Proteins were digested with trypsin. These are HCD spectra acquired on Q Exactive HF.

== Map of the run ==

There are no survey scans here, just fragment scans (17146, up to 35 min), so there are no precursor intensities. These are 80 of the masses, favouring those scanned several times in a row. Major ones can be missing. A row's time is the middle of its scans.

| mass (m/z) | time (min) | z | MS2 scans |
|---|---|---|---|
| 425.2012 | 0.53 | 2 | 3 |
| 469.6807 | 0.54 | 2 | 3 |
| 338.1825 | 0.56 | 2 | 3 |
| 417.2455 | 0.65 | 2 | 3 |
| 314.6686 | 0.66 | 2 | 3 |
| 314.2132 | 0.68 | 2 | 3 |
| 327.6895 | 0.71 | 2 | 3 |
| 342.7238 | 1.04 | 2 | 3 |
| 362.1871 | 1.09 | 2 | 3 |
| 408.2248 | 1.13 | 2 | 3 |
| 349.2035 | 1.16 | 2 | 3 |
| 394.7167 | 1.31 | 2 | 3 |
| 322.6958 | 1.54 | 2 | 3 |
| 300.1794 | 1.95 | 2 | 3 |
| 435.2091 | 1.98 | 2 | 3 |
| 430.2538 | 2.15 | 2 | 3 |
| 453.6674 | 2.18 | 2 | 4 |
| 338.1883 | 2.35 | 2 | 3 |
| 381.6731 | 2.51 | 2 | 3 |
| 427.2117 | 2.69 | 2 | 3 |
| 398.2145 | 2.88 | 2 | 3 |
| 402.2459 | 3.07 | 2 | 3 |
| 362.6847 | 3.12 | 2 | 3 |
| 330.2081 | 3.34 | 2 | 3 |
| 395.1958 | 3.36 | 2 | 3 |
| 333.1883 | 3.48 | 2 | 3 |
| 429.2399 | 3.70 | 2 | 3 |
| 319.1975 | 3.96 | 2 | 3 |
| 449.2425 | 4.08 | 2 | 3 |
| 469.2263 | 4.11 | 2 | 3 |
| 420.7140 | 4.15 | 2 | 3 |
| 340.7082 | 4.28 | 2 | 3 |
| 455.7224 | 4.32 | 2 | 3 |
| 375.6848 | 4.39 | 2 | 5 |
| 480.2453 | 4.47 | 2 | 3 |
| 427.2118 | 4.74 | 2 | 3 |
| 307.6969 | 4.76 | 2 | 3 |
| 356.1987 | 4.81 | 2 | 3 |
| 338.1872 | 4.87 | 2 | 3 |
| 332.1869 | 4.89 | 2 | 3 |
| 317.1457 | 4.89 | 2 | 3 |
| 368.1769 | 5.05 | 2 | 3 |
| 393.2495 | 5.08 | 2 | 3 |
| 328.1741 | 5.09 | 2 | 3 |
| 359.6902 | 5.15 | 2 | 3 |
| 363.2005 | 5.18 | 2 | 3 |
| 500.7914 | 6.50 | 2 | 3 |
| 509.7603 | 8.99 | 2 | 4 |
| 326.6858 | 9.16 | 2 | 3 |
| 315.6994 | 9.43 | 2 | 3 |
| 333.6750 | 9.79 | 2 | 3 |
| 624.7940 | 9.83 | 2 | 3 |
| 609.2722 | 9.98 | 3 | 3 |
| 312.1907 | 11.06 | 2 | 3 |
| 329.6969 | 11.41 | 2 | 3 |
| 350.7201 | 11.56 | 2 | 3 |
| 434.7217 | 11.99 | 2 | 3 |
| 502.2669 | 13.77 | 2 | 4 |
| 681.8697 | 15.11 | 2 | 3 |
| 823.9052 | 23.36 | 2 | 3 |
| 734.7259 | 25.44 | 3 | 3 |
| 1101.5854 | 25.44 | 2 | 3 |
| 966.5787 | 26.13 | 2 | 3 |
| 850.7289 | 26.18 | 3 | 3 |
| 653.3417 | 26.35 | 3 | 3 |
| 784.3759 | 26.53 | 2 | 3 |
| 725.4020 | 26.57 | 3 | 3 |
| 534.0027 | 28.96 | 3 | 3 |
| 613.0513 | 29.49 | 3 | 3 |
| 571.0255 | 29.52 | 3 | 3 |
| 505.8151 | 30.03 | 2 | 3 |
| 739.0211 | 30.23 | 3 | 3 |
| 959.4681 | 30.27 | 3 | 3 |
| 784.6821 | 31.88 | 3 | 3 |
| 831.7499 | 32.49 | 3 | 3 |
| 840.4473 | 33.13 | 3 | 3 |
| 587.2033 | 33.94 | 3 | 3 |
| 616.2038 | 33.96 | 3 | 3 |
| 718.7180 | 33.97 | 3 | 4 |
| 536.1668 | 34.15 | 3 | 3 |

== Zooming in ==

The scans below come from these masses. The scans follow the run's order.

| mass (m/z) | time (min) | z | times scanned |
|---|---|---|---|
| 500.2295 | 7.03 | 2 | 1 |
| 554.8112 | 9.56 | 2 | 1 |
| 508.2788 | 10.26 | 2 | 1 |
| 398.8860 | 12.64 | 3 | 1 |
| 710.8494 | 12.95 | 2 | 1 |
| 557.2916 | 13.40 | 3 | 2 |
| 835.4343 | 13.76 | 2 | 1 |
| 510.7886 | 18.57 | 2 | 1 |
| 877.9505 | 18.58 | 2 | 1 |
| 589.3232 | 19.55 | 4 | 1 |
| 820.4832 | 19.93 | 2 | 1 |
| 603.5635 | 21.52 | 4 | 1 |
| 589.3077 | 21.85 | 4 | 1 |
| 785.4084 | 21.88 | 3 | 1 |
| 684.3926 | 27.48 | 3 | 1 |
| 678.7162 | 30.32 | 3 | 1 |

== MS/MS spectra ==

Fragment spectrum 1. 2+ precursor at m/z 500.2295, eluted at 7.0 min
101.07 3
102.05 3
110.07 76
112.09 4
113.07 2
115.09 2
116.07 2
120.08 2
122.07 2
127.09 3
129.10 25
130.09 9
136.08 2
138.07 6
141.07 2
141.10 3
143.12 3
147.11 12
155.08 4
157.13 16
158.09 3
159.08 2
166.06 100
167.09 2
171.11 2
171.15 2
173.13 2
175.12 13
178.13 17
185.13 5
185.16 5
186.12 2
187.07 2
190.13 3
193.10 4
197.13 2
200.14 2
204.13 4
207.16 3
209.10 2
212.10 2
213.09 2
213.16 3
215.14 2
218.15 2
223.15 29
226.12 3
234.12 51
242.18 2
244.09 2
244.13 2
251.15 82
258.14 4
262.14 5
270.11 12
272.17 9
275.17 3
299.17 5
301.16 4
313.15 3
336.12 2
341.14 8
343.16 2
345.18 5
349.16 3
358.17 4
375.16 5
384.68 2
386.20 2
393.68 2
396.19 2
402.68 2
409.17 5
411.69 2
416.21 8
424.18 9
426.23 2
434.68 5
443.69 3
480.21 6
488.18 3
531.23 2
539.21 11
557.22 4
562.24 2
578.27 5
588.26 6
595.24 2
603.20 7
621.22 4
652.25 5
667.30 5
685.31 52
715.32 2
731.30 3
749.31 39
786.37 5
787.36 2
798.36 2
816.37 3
Proposed peptides:
  IHPGDAM[Oxidation]DK (confidence 0.99)
Ions assigned: 147.11 y1; 262.14 y2; 409.17 y3; 480.21 y4; 595.24 y5; 652.25 y6; 749.31 y7; 375.16 y7++; 443.69 y8++; 251.15 b2; 129.10 y1-H2O; 130.09 y1-NH3; 244.13 y2-H2O; 345.18 y3-CH4SO; 416.21 y4-CH4SO; 588.26 y6-CH4SO; 685.31 y7-CH4SO; 731.30 y7-H2O; 343.16 y7-CH4SO++; 411.69 y8-CH4SO++; 434.68 y8-H2O++; 223.15 a2; 244.09 int GDA; 270.11 int PGD; 341.14 int PGDA; 488.18 int PGDAM[Oxidation]; 603.20 int PGDAM[Oxidation]D; 110.07 H immonium

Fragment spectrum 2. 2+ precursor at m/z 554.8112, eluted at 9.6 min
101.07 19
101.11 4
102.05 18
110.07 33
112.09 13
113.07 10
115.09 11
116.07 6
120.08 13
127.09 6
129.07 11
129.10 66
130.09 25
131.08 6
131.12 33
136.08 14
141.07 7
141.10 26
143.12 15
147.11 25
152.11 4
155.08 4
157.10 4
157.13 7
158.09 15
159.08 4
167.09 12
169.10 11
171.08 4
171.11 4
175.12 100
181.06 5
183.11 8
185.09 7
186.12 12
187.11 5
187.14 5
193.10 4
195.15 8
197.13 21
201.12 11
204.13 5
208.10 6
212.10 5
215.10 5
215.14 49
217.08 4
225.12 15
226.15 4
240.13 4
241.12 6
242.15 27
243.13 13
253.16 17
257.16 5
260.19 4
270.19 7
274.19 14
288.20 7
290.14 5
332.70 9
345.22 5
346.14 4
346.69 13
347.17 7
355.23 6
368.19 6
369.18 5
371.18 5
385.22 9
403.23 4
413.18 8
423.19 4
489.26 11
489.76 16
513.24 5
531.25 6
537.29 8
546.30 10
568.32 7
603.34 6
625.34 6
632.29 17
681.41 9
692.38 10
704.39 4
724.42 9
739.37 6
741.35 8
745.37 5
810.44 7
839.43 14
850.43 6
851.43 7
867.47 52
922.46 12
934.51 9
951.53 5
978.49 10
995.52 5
Proposed peptides:
  LRDVAHIER (confidence 0.99)
Ions assigned: 175.12 y1; 625.34 y5; 724.42 y6; 839.43 y7; 995.52 y8; 270.19 b2; 385.22 b3; 692.38 b6; 346.69 b6++; 403.23 b7++; 934.51 b8; 158.09 y1-NH3; 489.26 y8-H2O++; 489.76 y8-NH3++; 253.16 b2-NH3; 368.19 b3-NH3; 546.30 p-NH3++; 423.19 int DVAH; 102.05 E immonium; 110.07 H immonium; 112.09 R-NH3 immonium

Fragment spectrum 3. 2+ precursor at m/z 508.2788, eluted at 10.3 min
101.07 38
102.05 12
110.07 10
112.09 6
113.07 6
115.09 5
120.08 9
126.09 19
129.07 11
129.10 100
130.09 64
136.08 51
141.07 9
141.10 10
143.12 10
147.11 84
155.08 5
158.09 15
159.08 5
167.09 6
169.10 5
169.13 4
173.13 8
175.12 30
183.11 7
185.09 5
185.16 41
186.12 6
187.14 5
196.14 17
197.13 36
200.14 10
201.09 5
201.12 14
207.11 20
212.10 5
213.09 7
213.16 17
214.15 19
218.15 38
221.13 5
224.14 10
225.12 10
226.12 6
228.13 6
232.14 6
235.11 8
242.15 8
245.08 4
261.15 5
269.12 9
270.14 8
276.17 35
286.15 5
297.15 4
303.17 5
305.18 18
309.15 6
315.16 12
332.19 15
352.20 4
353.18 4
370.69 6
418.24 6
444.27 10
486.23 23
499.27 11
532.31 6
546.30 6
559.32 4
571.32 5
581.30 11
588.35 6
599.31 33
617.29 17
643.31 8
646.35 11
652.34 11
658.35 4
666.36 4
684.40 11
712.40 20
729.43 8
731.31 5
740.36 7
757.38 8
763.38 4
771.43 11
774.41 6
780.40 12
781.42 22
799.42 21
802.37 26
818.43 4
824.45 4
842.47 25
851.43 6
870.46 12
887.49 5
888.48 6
Proposed peptides:
  QLEDIRNK (confidence 0.98)
Ions assigned: 147.11 y1; 261.15 y2; 774.41 y6; 887.49 y7; 242.15 b2; 129.10 y1-H2O; 130.09 y1-NH3; 757.38 y6-NH3; 870.46 y7-NH3; 224.14 b2-H2O; 225.12 b2-NH3; 353.18 b3-H2O; 851.43 b7-H2O; 101.07 a1; 214.15 a2; 499.27 p-H2O++; 102.05 E immonium; 112.09 R-NH3 immonium

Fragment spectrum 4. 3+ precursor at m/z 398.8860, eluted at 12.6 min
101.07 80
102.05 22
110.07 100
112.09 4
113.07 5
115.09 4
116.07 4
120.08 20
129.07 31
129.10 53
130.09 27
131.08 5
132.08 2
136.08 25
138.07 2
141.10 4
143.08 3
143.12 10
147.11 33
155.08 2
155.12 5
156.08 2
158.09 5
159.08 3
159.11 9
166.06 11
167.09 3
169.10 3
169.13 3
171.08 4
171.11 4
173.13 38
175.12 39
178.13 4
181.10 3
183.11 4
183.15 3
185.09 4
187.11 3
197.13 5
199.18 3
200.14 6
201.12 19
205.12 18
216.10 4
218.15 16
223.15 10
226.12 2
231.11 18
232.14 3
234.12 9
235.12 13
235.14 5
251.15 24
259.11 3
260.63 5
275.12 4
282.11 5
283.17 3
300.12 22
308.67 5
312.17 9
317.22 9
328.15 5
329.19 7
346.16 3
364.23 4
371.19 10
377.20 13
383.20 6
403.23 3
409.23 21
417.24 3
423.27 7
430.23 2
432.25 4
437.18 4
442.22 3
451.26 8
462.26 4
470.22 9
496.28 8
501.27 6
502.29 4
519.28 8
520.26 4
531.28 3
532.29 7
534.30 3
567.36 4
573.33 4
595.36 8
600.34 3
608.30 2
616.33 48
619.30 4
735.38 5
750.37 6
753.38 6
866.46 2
Proposed peptides:
  GASLLHPSDVAK (confidence 0.99)
Ions assigned: 147.11 y1; 218.15 y2; 317.22 y3; 159.11 y3++; 432.25 y4; 519.28 y5; 616.33 y6; 308.67 y6++; 753.38 y7; 377.20 y7++; 866.46 y8; 129.07 b2; 216.10 b3; 129.10 y1-H2O; 130.09 y1-NH3; 200.14 y2-H2O; 201.12 y2-NH3; 735.38 y7-H2O; 101.07 a2; 131.08 int AS-CO; 143.12 int VA-CO; 159.08 int AS; 171.11 int VA; 185.09 int PS; 223.15 int LH-CO; 235.12 int HP; 251.15 int LH; 282.11 int PSD-H2O; 300.12 int PSD; 364.23 int LLH; 437.18 int HPSD; 451.26 int SLLH; 470.22 int PSDVA; 110.07 H immonium

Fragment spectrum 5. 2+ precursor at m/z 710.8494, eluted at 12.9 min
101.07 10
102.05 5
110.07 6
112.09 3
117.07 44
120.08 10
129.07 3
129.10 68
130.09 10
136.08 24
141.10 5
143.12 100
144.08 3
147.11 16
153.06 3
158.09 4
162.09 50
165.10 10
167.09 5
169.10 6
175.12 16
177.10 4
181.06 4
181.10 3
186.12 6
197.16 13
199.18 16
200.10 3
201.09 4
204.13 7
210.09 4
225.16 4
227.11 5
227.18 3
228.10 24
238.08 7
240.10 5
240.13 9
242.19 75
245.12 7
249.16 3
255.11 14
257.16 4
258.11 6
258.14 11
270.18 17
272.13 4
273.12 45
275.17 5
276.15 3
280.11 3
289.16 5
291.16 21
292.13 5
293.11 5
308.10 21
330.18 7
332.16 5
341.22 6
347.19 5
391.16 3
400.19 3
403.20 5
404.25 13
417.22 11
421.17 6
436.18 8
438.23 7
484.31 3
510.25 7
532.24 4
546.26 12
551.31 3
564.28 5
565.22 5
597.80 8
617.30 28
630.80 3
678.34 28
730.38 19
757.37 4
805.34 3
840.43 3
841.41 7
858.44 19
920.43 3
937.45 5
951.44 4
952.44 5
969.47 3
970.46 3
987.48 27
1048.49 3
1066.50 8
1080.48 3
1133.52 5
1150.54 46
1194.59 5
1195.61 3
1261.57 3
Proposed peptides:
  [Carbamidomethyl]-LVAEGTDPAYAEK (confidence 0.70)
Ions assigned: 147.11 y1; 276.15 y2; 347.19 y3; 510.25 y4; 678.34 y6; 951.44 y9; 1080.48 y10; 270.18 b2; 341.22 b3; 129.10 y1-H2O; 130.09 y1-NH3; 258.14 y2-H2O; 532.24 y10-NH3++; 1133.52 y11-H2O; 143.12 a1; 242.19 a2; 240.10 int AEG-H2O; 258.11 int AEG; 332.16 int PAY; 403.20 int PAYA; 102.05 E immonium; 136.08 Y immonium; 952.44 y9 isotope

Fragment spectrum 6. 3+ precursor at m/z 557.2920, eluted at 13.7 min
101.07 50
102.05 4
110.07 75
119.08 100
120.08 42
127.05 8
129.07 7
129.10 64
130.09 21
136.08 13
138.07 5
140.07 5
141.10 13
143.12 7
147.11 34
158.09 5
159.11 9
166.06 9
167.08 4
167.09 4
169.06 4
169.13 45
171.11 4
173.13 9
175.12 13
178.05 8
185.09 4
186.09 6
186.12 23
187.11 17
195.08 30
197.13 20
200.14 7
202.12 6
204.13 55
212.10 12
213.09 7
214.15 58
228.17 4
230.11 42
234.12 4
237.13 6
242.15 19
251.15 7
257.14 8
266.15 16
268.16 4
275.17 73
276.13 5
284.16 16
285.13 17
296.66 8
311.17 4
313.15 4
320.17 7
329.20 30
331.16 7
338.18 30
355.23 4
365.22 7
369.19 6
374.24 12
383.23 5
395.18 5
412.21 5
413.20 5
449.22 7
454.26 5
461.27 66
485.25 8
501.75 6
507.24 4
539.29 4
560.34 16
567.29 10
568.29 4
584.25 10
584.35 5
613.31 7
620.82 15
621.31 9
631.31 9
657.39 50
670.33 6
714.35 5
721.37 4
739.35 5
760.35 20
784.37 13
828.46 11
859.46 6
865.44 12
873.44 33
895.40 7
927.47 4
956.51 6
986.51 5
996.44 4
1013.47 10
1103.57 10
Proposed peptides:
  TQTVHFQGNPVSVAGK (confidence 0.99)
Ions assigned: 147.11 y1; 204.13 y2; 275.17 y3; 374.24 y4; 461.27 y5; 560.34 y6; 657.39 y7; 329.20 y7++; 828.46 y9; 956.51 y10; 1103.57 y11; 620.82 y12++; 230.11 b2; 331.16 b3; 714.35 b6; 1013.47 b9; 507.24 b9++; 129.10 y1-H2O; 130.09 y1-NH3; 186.12 y2-H2O; 187.11 y2-NH3; 212.10 b2-H2O; 213.09 b2-NH3; 313.15 b3-H2O; 412.21 b4-H2O; 996.44 b9-NH3; 202.12 a2; 129.07 int AG; 143.12 int VA-CO; 158.09 int QG-CO; 169.13 int PV-CO; 171.11 int VA; 186.09 int QG; 197.13 int PV; 237.13 int VH; 257.14 int HF-CO; 266.15 int PVS-H2O; 276.13 int FQ; 284.16 int PVS; 285.13 int HF; 311.17 int NPV; 320.17 int TVH-H2O; 338.18 int TVH; 383.23 int PVSV; 454.26 int PVSVA; 485.25 int TVHF; 101.07 Q immonium; 110.07 H immonium; 120.08 F immonium

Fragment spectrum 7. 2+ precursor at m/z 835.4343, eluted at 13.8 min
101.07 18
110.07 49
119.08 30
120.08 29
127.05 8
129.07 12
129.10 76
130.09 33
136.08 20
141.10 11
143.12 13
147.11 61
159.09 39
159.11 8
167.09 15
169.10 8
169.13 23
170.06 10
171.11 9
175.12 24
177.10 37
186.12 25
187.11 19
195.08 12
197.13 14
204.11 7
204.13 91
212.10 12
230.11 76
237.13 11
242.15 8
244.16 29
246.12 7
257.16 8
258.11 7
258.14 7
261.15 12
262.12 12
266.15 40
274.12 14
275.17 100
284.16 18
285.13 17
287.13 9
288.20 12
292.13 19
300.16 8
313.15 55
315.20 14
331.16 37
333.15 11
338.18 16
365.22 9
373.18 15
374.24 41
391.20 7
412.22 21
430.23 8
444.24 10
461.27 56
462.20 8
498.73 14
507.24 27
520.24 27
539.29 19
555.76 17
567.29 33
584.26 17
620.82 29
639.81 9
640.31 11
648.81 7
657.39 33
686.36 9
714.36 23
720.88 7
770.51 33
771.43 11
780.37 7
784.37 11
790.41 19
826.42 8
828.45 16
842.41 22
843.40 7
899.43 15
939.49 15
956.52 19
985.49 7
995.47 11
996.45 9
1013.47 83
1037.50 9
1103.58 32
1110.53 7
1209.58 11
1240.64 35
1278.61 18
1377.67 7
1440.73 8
Same neutral mass as scan 6, in a different charge state and at about the same time. Recurring here: that scan's y3, y4, y5, y7, y9, y10, y11 and y12++.
Proposed peptides:
  TQTVHFQGNPVSVAGK (confidence 0.99)
Ions assigned: 147.11 y1; 204.13 y2; 275.17 y3; 374.24 y4; 461.27 y5; 657.39 y7; 771.43 y8; 828.45 y9; 956.52 y10; 1103.58 y11; 1240.64 y12; 620.82 y12++; 720.88 y14++; 230.11 b2; 331.16 b3; 430.23 b4; 567.29 b5; 714.36 b6; 842.41 b7; 899.43 b8; 1013.47 b9; 507.24 b9++; 1110.53 b10; 555.76 b10++; 648.81 b12++; 129.10 y1-H2O; 130.09 y1-NH3; 186.12 y2-H2O; 187.11 y2-NH3; 257.16 y3-H2O; 258.14 y3-NH3; 444.24 y5-NH3; 939.49 y10-NH3; 212.10 b2-H2O; 313.15 b3-H2O; 412.22 b4-H2O; 995.47 b9-H2O; 996.45 b9-NH3; 498.73 b9-NH3++; 1278.61 b12-H2O; 639.81 b12-H2O++; 640.31 b12-NH3++; 539.29 a5; 686.36 a6; 985.49 a9; 826.42 p-H2O++; 129.07 int AG; 143.12 int VA-CO; 169.13 int PV-CO; 171.11 int VA; 197.13 int PV; 237.13 int VH; 266.15 int PVS-H2O; 284.16 int PVS; 285.13 int HF; 333.15 int FQG; 338.18 int TVH; 101.07 Q immonium; 110.07 H immonium; 120.08 F immonium

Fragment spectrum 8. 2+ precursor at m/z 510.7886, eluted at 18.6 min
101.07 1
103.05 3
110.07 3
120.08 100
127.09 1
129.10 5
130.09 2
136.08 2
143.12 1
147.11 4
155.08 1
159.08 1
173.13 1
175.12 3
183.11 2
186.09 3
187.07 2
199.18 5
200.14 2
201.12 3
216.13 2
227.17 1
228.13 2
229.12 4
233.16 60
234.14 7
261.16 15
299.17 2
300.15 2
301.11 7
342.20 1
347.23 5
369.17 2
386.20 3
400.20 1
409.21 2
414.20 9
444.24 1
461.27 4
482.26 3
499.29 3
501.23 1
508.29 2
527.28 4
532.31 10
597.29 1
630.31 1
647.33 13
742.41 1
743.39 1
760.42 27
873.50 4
Proposed peptides:
  FLLDANLSK (confidence 0.99)
Ions assigned: 147.11 y1; 234.14 y2; 347.23 y3; 461.27 y4; 532.31 y5; 647.33 y6; 760.42 y7; 873.50 y8; 261.16 b2; 129.10 y1-H2O; 130.09 y1-NH3; 216.13 y2-H2O; 444.24 y4-NH3; 630.31 y6-NH3; 742.41 y7-H2O; 743.39 y7-NH3; 233.16 a2; 159.08 int DA-CO; 173.13 int LS-CO; 183.11 int LS-H2O; 186.09 int AN; 187.07 int DA; 199.18 int LL-CO; 200.14 int NL-CO; 201.12 int LS; 227.17 int LL; 228.13 int NL; 229.12 int LD; 299.17 int ANL; 300.15 int LDA; 301.11 int DAN; 342.20 int LLD; 386.20 int ANLS; 414.20 int LDAN; 120.08 F immonium

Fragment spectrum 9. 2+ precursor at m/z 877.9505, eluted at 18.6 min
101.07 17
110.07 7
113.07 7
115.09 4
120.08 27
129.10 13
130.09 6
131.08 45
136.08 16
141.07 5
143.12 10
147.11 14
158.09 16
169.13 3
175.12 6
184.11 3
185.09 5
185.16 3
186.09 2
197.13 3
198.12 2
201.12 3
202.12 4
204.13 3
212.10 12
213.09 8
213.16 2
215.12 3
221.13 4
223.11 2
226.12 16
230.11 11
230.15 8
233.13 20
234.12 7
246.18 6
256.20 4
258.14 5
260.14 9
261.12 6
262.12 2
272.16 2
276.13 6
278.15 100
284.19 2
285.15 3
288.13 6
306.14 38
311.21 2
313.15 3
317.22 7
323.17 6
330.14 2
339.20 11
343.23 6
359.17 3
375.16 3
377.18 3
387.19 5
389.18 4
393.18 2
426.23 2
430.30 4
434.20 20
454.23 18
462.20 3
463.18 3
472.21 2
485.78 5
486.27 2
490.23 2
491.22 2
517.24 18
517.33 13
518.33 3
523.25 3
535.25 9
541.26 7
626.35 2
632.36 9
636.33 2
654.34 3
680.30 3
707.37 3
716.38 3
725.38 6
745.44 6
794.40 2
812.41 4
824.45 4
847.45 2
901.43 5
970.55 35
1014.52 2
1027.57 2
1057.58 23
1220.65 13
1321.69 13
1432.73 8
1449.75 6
Proposed peptides:
  [Carbamidomethyl]-TFQTYSPQIDSLAVK (confidence 0.65)
Ions assigned: 147.11 y1; 246.18 y2; 317.22 y3; 430.30 y4; 517.33 y5; 632.36 y6; 745.44 y7; 970.55 y9; 485.78 y9++; 1057.58 y10; 1220.65 y11; 1321.69 y12; 1449.75 y13; 725.38 y13++; 306.14 b2; 434.20 b3; 535.25 b4; 129.10 y1-H2O; 130.09 y1-NH3; 1432.73 y13-NH3; 716.38 y13-H2O++; 288.13 b2-H2O; 517.24 b4-H2O; 680.30 b5-H2O; 131.08 a1; 278.15 a2; 185.09 int SP; 198.12 int PQ-CO; 201.12 int SL; 202.12 int QT-CO; 212.10 int QT-H2O; 226.12 int PQ; 230.11 int QT; 272.16 int SLA; 276.13 int FQ; 284.19 int LAV; 313.15 int SPQ; 339.20 int PQI; 359.17 int FQT-H2O; 377.18 int FQT; 387.19 int DSLA; 393.18 int QTY; 426.23 int SPQI; 454.23 int PQID; 541.26 int PQIDS; 654.34 int PQIDSL; 101.07 Q immonium; 120.08 F immonium; 136.08 Y immonium

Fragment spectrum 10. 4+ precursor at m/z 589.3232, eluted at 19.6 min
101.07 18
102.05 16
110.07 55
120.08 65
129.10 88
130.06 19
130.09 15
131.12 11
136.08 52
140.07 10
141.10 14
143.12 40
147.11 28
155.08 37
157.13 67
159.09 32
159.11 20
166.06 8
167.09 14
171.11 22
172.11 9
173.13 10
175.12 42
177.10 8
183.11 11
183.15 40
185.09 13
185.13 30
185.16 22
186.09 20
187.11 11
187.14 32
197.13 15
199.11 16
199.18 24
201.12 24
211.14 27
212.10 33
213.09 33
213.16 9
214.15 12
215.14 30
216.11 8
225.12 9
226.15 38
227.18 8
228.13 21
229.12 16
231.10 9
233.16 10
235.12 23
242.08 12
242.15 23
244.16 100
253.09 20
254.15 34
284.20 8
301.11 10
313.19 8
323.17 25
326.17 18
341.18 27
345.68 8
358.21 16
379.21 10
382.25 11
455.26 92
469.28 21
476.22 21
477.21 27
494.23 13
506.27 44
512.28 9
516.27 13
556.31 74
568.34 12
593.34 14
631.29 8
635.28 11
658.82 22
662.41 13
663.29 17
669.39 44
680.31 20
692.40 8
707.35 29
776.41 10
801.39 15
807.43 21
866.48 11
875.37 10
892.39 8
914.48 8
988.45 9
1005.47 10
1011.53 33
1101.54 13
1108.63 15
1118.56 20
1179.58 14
Proposed peptides:
  QIHDWPDLIKPGVSVITPNPK (confidence 0.50)
  QIHDWPDLLKPGVSVITPNPK (confidence 0.50)
Ions assigned, taking the likeliest candidate: 147.11 y1; 244.16 y2; 358.21 y3; 455.26 y4; 228.13 y4++; 556.31 y5; 669.39 y6; 1108.63 y11; 242.15 b2; 379.21 b3; 494.23 b4; 680.31 b5; 892.39 b7; 1005.47 b8; 1118.56 b9; 129.10 y1-H2O; 130.09 y1-NH3; 226.15 y2-H2O; 341.18 y3-NH3; 225.12 b2-NH3; 476.22 b4-H2O; 477.21 b4-NH3; 663.29 b5-NH3; 988.45 b8-NH3; 1101.54 b9-NH3; 101.07 a1; 214.15 a2; 254.15 int PGV; 326.17 int PDL; 382.25 int KPGV; 110.07 H immonium; 159.09 W immonium

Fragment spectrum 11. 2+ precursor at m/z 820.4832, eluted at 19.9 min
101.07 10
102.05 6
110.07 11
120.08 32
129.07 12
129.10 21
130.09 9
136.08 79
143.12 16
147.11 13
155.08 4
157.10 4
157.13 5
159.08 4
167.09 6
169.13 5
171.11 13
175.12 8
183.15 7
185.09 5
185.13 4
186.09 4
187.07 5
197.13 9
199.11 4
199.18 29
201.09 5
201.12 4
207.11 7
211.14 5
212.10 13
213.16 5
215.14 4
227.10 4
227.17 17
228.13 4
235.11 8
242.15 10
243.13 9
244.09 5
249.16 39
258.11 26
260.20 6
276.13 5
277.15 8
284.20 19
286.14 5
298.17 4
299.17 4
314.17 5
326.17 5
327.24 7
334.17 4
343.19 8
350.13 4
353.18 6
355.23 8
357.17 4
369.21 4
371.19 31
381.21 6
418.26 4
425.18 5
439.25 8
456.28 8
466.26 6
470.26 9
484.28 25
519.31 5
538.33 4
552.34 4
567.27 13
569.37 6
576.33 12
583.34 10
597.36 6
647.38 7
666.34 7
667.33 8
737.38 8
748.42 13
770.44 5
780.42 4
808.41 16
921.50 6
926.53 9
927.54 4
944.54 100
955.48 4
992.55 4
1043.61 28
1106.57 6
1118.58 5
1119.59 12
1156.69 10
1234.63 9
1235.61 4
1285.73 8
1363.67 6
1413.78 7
Proposed peptides:
  LLGAEIVPVTAGTGTLK (confidence 0.99)
Ions assigned: 147.11 y1; 260.20 y2; 418.26 y4; 519.31 y5; 576.33 y6; 748.42 y8; 944.54 y10; 1043.61 y11; 1156.69 y12; 1285.73 y13; 1413.78 y15; 227.17 b2; 284.20 b3; 355.23 b4; 484.28 b5; 597.36 b6; 129.10 y1-H2O; 130.09 y1-NH3; 926.53 y10-H2O; 466.26 b5-H2O; 199.18 a2; 327.24 a4; 456.28 a5; 569.37 a6; 242.15 int LGA; 258.11 int GAE; 298.17 int PVT; 369.21 int PVTA; 371.19 int LGAE; 439.25 int EIVP; 102.05 E immonium
Another precursor seems to contribute: YIQGANALAAVGEYAK, 2+, precursor 819.92. Ions: 277.15 b2; 381.21 y3; 567.27 y5; 666.34 y6; 737.38 y7; 808.41 y8; 921.50 y9; 1106.57 y11

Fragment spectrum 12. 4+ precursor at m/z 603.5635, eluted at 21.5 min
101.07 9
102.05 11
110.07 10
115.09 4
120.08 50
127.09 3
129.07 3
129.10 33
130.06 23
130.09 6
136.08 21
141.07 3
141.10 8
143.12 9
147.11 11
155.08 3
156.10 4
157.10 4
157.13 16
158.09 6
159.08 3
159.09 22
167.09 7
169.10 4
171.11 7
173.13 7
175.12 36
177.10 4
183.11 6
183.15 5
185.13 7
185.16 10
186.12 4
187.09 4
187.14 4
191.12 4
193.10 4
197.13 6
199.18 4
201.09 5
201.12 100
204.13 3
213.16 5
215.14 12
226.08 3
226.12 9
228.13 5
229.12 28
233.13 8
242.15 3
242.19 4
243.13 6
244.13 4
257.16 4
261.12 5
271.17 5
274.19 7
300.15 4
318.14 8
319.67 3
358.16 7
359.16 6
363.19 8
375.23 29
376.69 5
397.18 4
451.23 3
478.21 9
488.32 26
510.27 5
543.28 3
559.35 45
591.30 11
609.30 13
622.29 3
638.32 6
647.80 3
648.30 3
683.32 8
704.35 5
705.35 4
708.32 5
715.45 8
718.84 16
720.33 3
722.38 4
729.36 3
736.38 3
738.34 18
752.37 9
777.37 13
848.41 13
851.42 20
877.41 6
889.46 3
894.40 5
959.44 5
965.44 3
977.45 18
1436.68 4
Proposed peptides:
  DKDLAWIEEH[Carbamidomethyl]AAPYGVALTVR (confidence 0.60)
  DKDLAWIE[Carbamidomethyl]EHAAPYGVALTVR (confidence 0.05)
  DKDLAWIEE[Carbamidomethyl]HAAPYGVALTVR (confidence 0.05)
Ions assigned, taking the likeliest candidate: 175.12 y1; 274.19 y2; 375.23 y3; 488.32 y4; 559.35 y5; 715.45 y7; 244.13 b2; 359.16 b3; 543.28 b5; 729.36 b6; 647.80 b10++; 683.32 b11++; 1436.68 b12; 718.84 b12++; 877.41 b15++; 158.09 y1-NH3; 257.16 y2-NH3; 271.17 y5-H2O++; 226.12 b2-H2O; 228.13 int GVA; 318.14 int PYG; 102.05 E immonium; 110.07 H immonium; 136.08 Y immonium; 159.09 W immonium

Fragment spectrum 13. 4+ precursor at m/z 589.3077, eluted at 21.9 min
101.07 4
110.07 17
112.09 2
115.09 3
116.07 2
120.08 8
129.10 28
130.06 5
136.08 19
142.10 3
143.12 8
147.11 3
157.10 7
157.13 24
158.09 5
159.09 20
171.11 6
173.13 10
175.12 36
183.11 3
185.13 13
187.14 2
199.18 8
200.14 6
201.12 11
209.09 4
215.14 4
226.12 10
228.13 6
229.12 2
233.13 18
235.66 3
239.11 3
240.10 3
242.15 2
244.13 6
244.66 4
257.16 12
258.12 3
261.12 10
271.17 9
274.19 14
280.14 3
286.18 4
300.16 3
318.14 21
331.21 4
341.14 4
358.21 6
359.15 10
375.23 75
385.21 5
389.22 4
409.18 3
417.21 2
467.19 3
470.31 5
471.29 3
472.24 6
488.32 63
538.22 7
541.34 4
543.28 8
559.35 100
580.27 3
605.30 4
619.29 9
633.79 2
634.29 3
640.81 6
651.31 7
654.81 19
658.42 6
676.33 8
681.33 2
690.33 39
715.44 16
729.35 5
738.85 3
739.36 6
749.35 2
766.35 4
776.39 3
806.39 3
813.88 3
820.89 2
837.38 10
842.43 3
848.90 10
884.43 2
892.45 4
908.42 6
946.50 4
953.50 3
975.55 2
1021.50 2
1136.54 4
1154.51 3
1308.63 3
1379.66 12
Proposed peptides:
  DKDLAWIEEHAAPYGVALTVR (confidence 0.99)
Ions assigned: 175.12 y1; 274.19 y2; 375.23 y3; 488.32 y4; 244.66 y4++; 559.35 y5; 658.42 y6; 715.44 y7; 975.55 y9; 244.13 b2; 359.15 b3; 472.24 b4; 543.28 b5; 729.35 b6; 842.43 b7; 619.29 b10++; 654.81 b11++; 1379.66 b12; 690.33 b12++; 738.85 b13++; 848.90 b15++; 158.09 y1-NH3; 257.16 y2-NH3; 358.21 y3-NH3; 470.31 y4-H2O; 471.29 y4-NH3; 235.66 y4-H2O++; 541.34 y5-H2O; 271.17 y5-H2O++; 226.12 b2-H2O; 341.14 b3-H2O; 681.33 b12-H2O++; 129.10 int GV-CO; 143.12 int VA-CO; 157.10 int GV; 157.13 int LA-CO; 171.11 int VA; 173.13 int TV-CO; 183.11 int TV-H2O; 185.13 int LA; 187.14 int LT-CO; 201.12 int TV; 215.14 int LT; 228.13 int GVA; 229.12 int DL; 233.13 int PY-CO; 258.12 int AW; 261.12 int PY; 280.14 int HAA; 286.18 int ALT; 300.16 int DLA; 318.14 int PYG; 409.18 int EHAA; 417.21 int PYGV; 467.19 int EEHA; 110.07 H immonium; 112.09 R-NH3 immonium; 136.08 Y immonium; 159.09 W immonium

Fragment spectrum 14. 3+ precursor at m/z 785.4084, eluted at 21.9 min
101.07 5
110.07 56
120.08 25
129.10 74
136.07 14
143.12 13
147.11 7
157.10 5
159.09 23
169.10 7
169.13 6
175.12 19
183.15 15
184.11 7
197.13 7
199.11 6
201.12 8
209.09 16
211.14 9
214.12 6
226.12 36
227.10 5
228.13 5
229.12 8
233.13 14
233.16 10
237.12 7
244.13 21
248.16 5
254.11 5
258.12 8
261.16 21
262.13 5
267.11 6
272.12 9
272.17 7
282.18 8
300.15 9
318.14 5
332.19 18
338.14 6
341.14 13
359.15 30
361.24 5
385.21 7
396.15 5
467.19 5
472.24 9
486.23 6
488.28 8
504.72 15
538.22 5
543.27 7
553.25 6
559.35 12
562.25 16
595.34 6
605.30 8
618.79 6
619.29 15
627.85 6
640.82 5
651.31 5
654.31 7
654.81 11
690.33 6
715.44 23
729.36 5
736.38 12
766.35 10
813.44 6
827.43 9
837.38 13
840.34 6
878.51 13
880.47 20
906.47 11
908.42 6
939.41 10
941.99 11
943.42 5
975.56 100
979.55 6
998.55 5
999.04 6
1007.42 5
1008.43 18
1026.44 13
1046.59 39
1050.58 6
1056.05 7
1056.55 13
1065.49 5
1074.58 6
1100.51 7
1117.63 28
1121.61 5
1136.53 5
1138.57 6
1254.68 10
The same neutral mass as scan 13, in a different charge state and at about the same time. Recurring here: scan 13's b6, b10++, b11++, b12++, y1, y5, y7 and y9.
Proposed peptides:
  DKDLAWIEEHAAPYGVALTVR (confidence 0.99)
Ions assigned: 175.12 y1; 559.35 y5; 715.44 y7; 878.51 y8; 975.56 y9; 488.28 y9++; 1046.59 y10; 1117.63 y11; 1254.68 y12; 627.85 y12++; 813.44 y15++; 906.47 y16++; 941.99 y17++; 1056.05 y19++; 244.13 b2; 359.15 b3; 472.24 b4; 543.27 b5; 729.36 b6; 1100.51 b9; 619.29 b10++; 654.81 b11++; 690.33 b12++; 226.12 b2-H2O; 227.10 b2-NH3; 341.14 b3-H2O; 129.10 int GV-CO; 157.10 int GV; 169.10 int AP; 201.12 int TV; 228.13 int GVA; 229.12 int DL; 258.12 int AW; 267.11 int EH; 300.15 int DLA; 318.14 int PYG; 338.14 int EHA; 396.15 int EEH; 467.19 int EEHA; 486.23 int DLAW; 110.07 H immonium; 136.07 Y immonium; 159.09 W immonium; 1056.55 y19++ isotope

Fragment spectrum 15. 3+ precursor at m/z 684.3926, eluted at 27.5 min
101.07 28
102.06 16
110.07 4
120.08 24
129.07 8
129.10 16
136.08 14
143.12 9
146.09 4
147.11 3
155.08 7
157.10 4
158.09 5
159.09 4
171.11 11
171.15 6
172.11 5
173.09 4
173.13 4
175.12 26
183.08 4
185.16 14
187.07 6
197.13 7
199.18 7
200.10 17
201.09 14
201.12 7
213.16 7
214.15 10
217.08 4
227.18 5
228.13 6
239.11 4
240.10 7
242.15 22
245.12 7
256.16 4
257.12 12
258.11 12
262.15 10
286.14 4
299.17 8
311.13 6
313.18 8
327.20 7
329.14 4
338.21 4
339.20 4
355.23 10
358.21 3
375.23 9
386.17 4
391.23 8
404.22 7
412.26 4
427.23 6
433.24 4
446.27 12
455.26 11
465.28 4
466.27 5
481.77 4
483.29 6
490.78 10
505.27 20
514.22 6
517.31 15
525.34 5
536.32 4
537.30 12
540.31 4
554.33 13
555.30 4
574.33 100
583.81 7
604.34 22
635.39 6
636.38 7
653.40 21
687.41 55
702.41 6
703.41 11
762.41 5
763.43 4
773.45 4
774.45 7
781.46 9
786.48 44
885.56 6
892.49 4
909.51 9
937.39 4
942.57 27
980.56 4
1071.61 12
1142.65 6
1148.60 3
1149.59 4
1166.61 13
Proposed peptides:
  QLIQAVQQAEGVVLGAALSR (confidence 0.99)
Ions assigned: 175.12 y1; 262.15 y2; 375.23 y3; 446.27 y4; 517.31 y5; 574.33 y6; 687.41 y7; 786.48 y8; 885.56 y9; 942.57 y10; 1071.61 y11; 1142.65 y12; 242.15 b2; 355.23 b3; 483.29 b4; 554.33 b5; 653.40 b6; 781.46 b7; 909.51 b8; 980.56 b9; 1166.61 b11; 158.09 y1-NH3; 245.12 y2-NH3; 358.21 y3-NH3; 338.21 b3-NH3; 465.28 b4-H2O; 466.27 b4-NH3; 537.30 b5-NH3; 635.39 b6-H2O; 636.38 b6-NH3; 892.49 b8-NH3; 1148.60 b11-H2O; 1149.59 b11-NH3; 101.07 a1; 214.15 a2; 129.07 int GA; 129.10 int GV-CO; 143.12 int AV-CO; 157.10 int GV; 171.11 int AV; 172.11 int QA-CO; 173.09 int AE-CO; 173.13 int LS-CO; 183.08 int AE-H2O; 185.16 int VL-CO; 187.07 int EG; 199.18 int LI-CO; 200.10 int QA; 201.09 int AE; 201.12 int LS; 213.16 int VL; 227.18 int LI; 228.13 int VQ; 240.10 int AEG-H2O; 256.16 int GVV; 257.12 int QQ; 258.11 int AEG; 299.17 int QAV; 311.13 int QAE-H2O; 313.18 int IQA; 329.14 int QAE; 386.17 int QAEG; 412.26 int IQAV; 427.23 int QAVQ; 102.06 E immonium

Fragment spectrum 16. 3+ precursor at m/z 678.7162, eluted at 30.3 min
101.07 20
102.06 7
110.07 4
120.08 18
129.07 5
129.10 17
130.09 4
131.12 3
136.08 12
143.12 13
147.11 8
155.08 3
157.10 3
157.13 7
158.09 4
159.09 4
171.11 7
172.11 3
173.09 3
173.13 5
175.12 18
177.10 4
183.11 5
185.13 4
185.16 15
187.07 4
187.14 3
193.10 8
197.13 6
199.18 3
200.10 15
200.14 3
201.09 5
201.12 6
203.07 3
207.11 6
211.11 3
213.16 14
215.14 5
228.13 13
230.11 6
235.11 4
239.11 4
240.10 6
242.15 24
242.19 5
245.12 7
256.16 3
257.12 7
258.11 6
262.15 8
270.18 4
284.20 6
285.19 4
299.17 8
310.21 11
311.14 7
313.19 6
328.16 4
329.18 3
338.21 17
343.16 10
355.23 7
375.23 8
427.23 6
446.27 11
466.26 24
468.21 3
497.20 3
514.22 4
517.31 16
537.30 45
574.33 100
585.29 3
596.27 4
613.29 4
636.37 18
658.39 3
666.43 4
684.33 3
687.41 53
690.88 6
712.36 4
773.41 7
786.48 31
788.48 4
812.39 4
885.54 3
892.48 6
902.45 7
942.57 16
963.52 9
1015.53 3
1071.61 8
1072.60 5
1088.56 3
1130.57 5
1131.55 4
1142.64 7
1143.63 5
Against scan 15, the neutral mass is about 17.03 Da lighter. Shared peaks include that scan's y3, y4, y5, y6, y7, y8, y10 and y11. Moved by the same mass: scan 15's b3 to 338.21, b4 to 466.26, b5 to 537.30, b6 to 636.37, b8 to 892.48.
Proposed peptides:
  [Gln->pyro-Glu]-QLIQAVQQAEGVVLGAALSR (confidence 0.99)
Ions assigned: 175.12 y1; 262.15 y2; 375.23 y3; 446.27 y4; 517.31 y5; 574.33 y6; 687.41 y7; 786.48 y8; 942.57 y10; 1071.61 y11; 338.21 b3; 466.26 b4; 537.30 b5; 636.37 b6; 892.48 b8; 963.52 b9; 158.09 y1-NH3; 245.12 y2-NH3; 690.88 y14-H2O++; 207.11 b2-H2O; 197.13 a2; 310.21 a3; 129.07 int GA; 129.10 int GV-CO; 143.12 int AV-CO; 157.10 int GV; 157.13 int AL-CO; 171.11 int AV; 172.11 int QA-CO; 173.09 int AE-CO; 173.13 int LS-CO; 183.11 int LS-H2O; 185.13 int AL; 185.16 int VL-CO; 187.07 int EG; 200.10 int QA; 200.14 int VQ-CO; 201.09 int AE; 201.12 int LS; 213.16 int VL; 228.13 int VQ; 240.10 int AEG-H2O; 242.15 int IQ; 256.16 int GVV; 257.12 int QQ; 258.11 int AEG; 270.18 int VLG; 299.17 int QAV; 313.19 int IQA; 328.16 int QQA; 355.23 int LIQ; 427.23 int QAVQ; 101.07 Q immonium; 102.06 E immonium

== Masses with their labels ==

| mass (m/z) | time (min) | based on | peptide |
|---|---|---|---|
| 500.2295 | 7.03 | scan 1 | IHPGDAM[Oxidation]DK |
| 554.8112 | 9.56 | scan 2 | LRDVAHIER |
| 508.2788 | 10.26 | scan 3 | QLEDIRNK |
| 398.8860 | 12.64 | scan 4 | GASLLHPSDVAK |
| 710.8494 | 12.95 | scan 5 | [Carbamidomethyl]-LVAEGTDPAYAEK (uncertain) |
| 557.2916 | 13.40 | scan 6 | TQTVHFQGNPVSVAGK |
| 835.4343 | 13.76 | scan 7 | TQTVHFQGNPVSVAGK |
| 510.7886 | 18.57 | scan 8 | FLLDANLSK |
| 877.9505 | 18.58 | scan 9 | [Carbamidomethyl]-TFQTYSPQIDSLAVK (uncertain) |
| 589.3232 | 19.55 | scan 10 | QIHDWPDLIKPGVSVITPNPK (I or L uncertain) |
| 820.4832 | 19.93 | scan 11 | LLGAEIVPVTAGTGTLK |
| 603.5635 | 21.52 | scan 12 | DKDLAWIEEH[Carbamidomethyl]AAPYGVALTVR (uncertain) |
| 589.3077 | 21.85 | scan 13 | DKDLAWIEEHAAPYGVALTVR |
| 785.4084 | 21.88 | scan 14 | DKDLAWIEEHAAPYGVALTVR |
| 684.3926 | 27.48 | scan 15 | QLIQAVQQAEGVVLGAALSR |
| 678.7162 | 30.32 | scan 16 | [Gln->pyro-Glu]-QLIQAVQQAEGVVLGAALSR |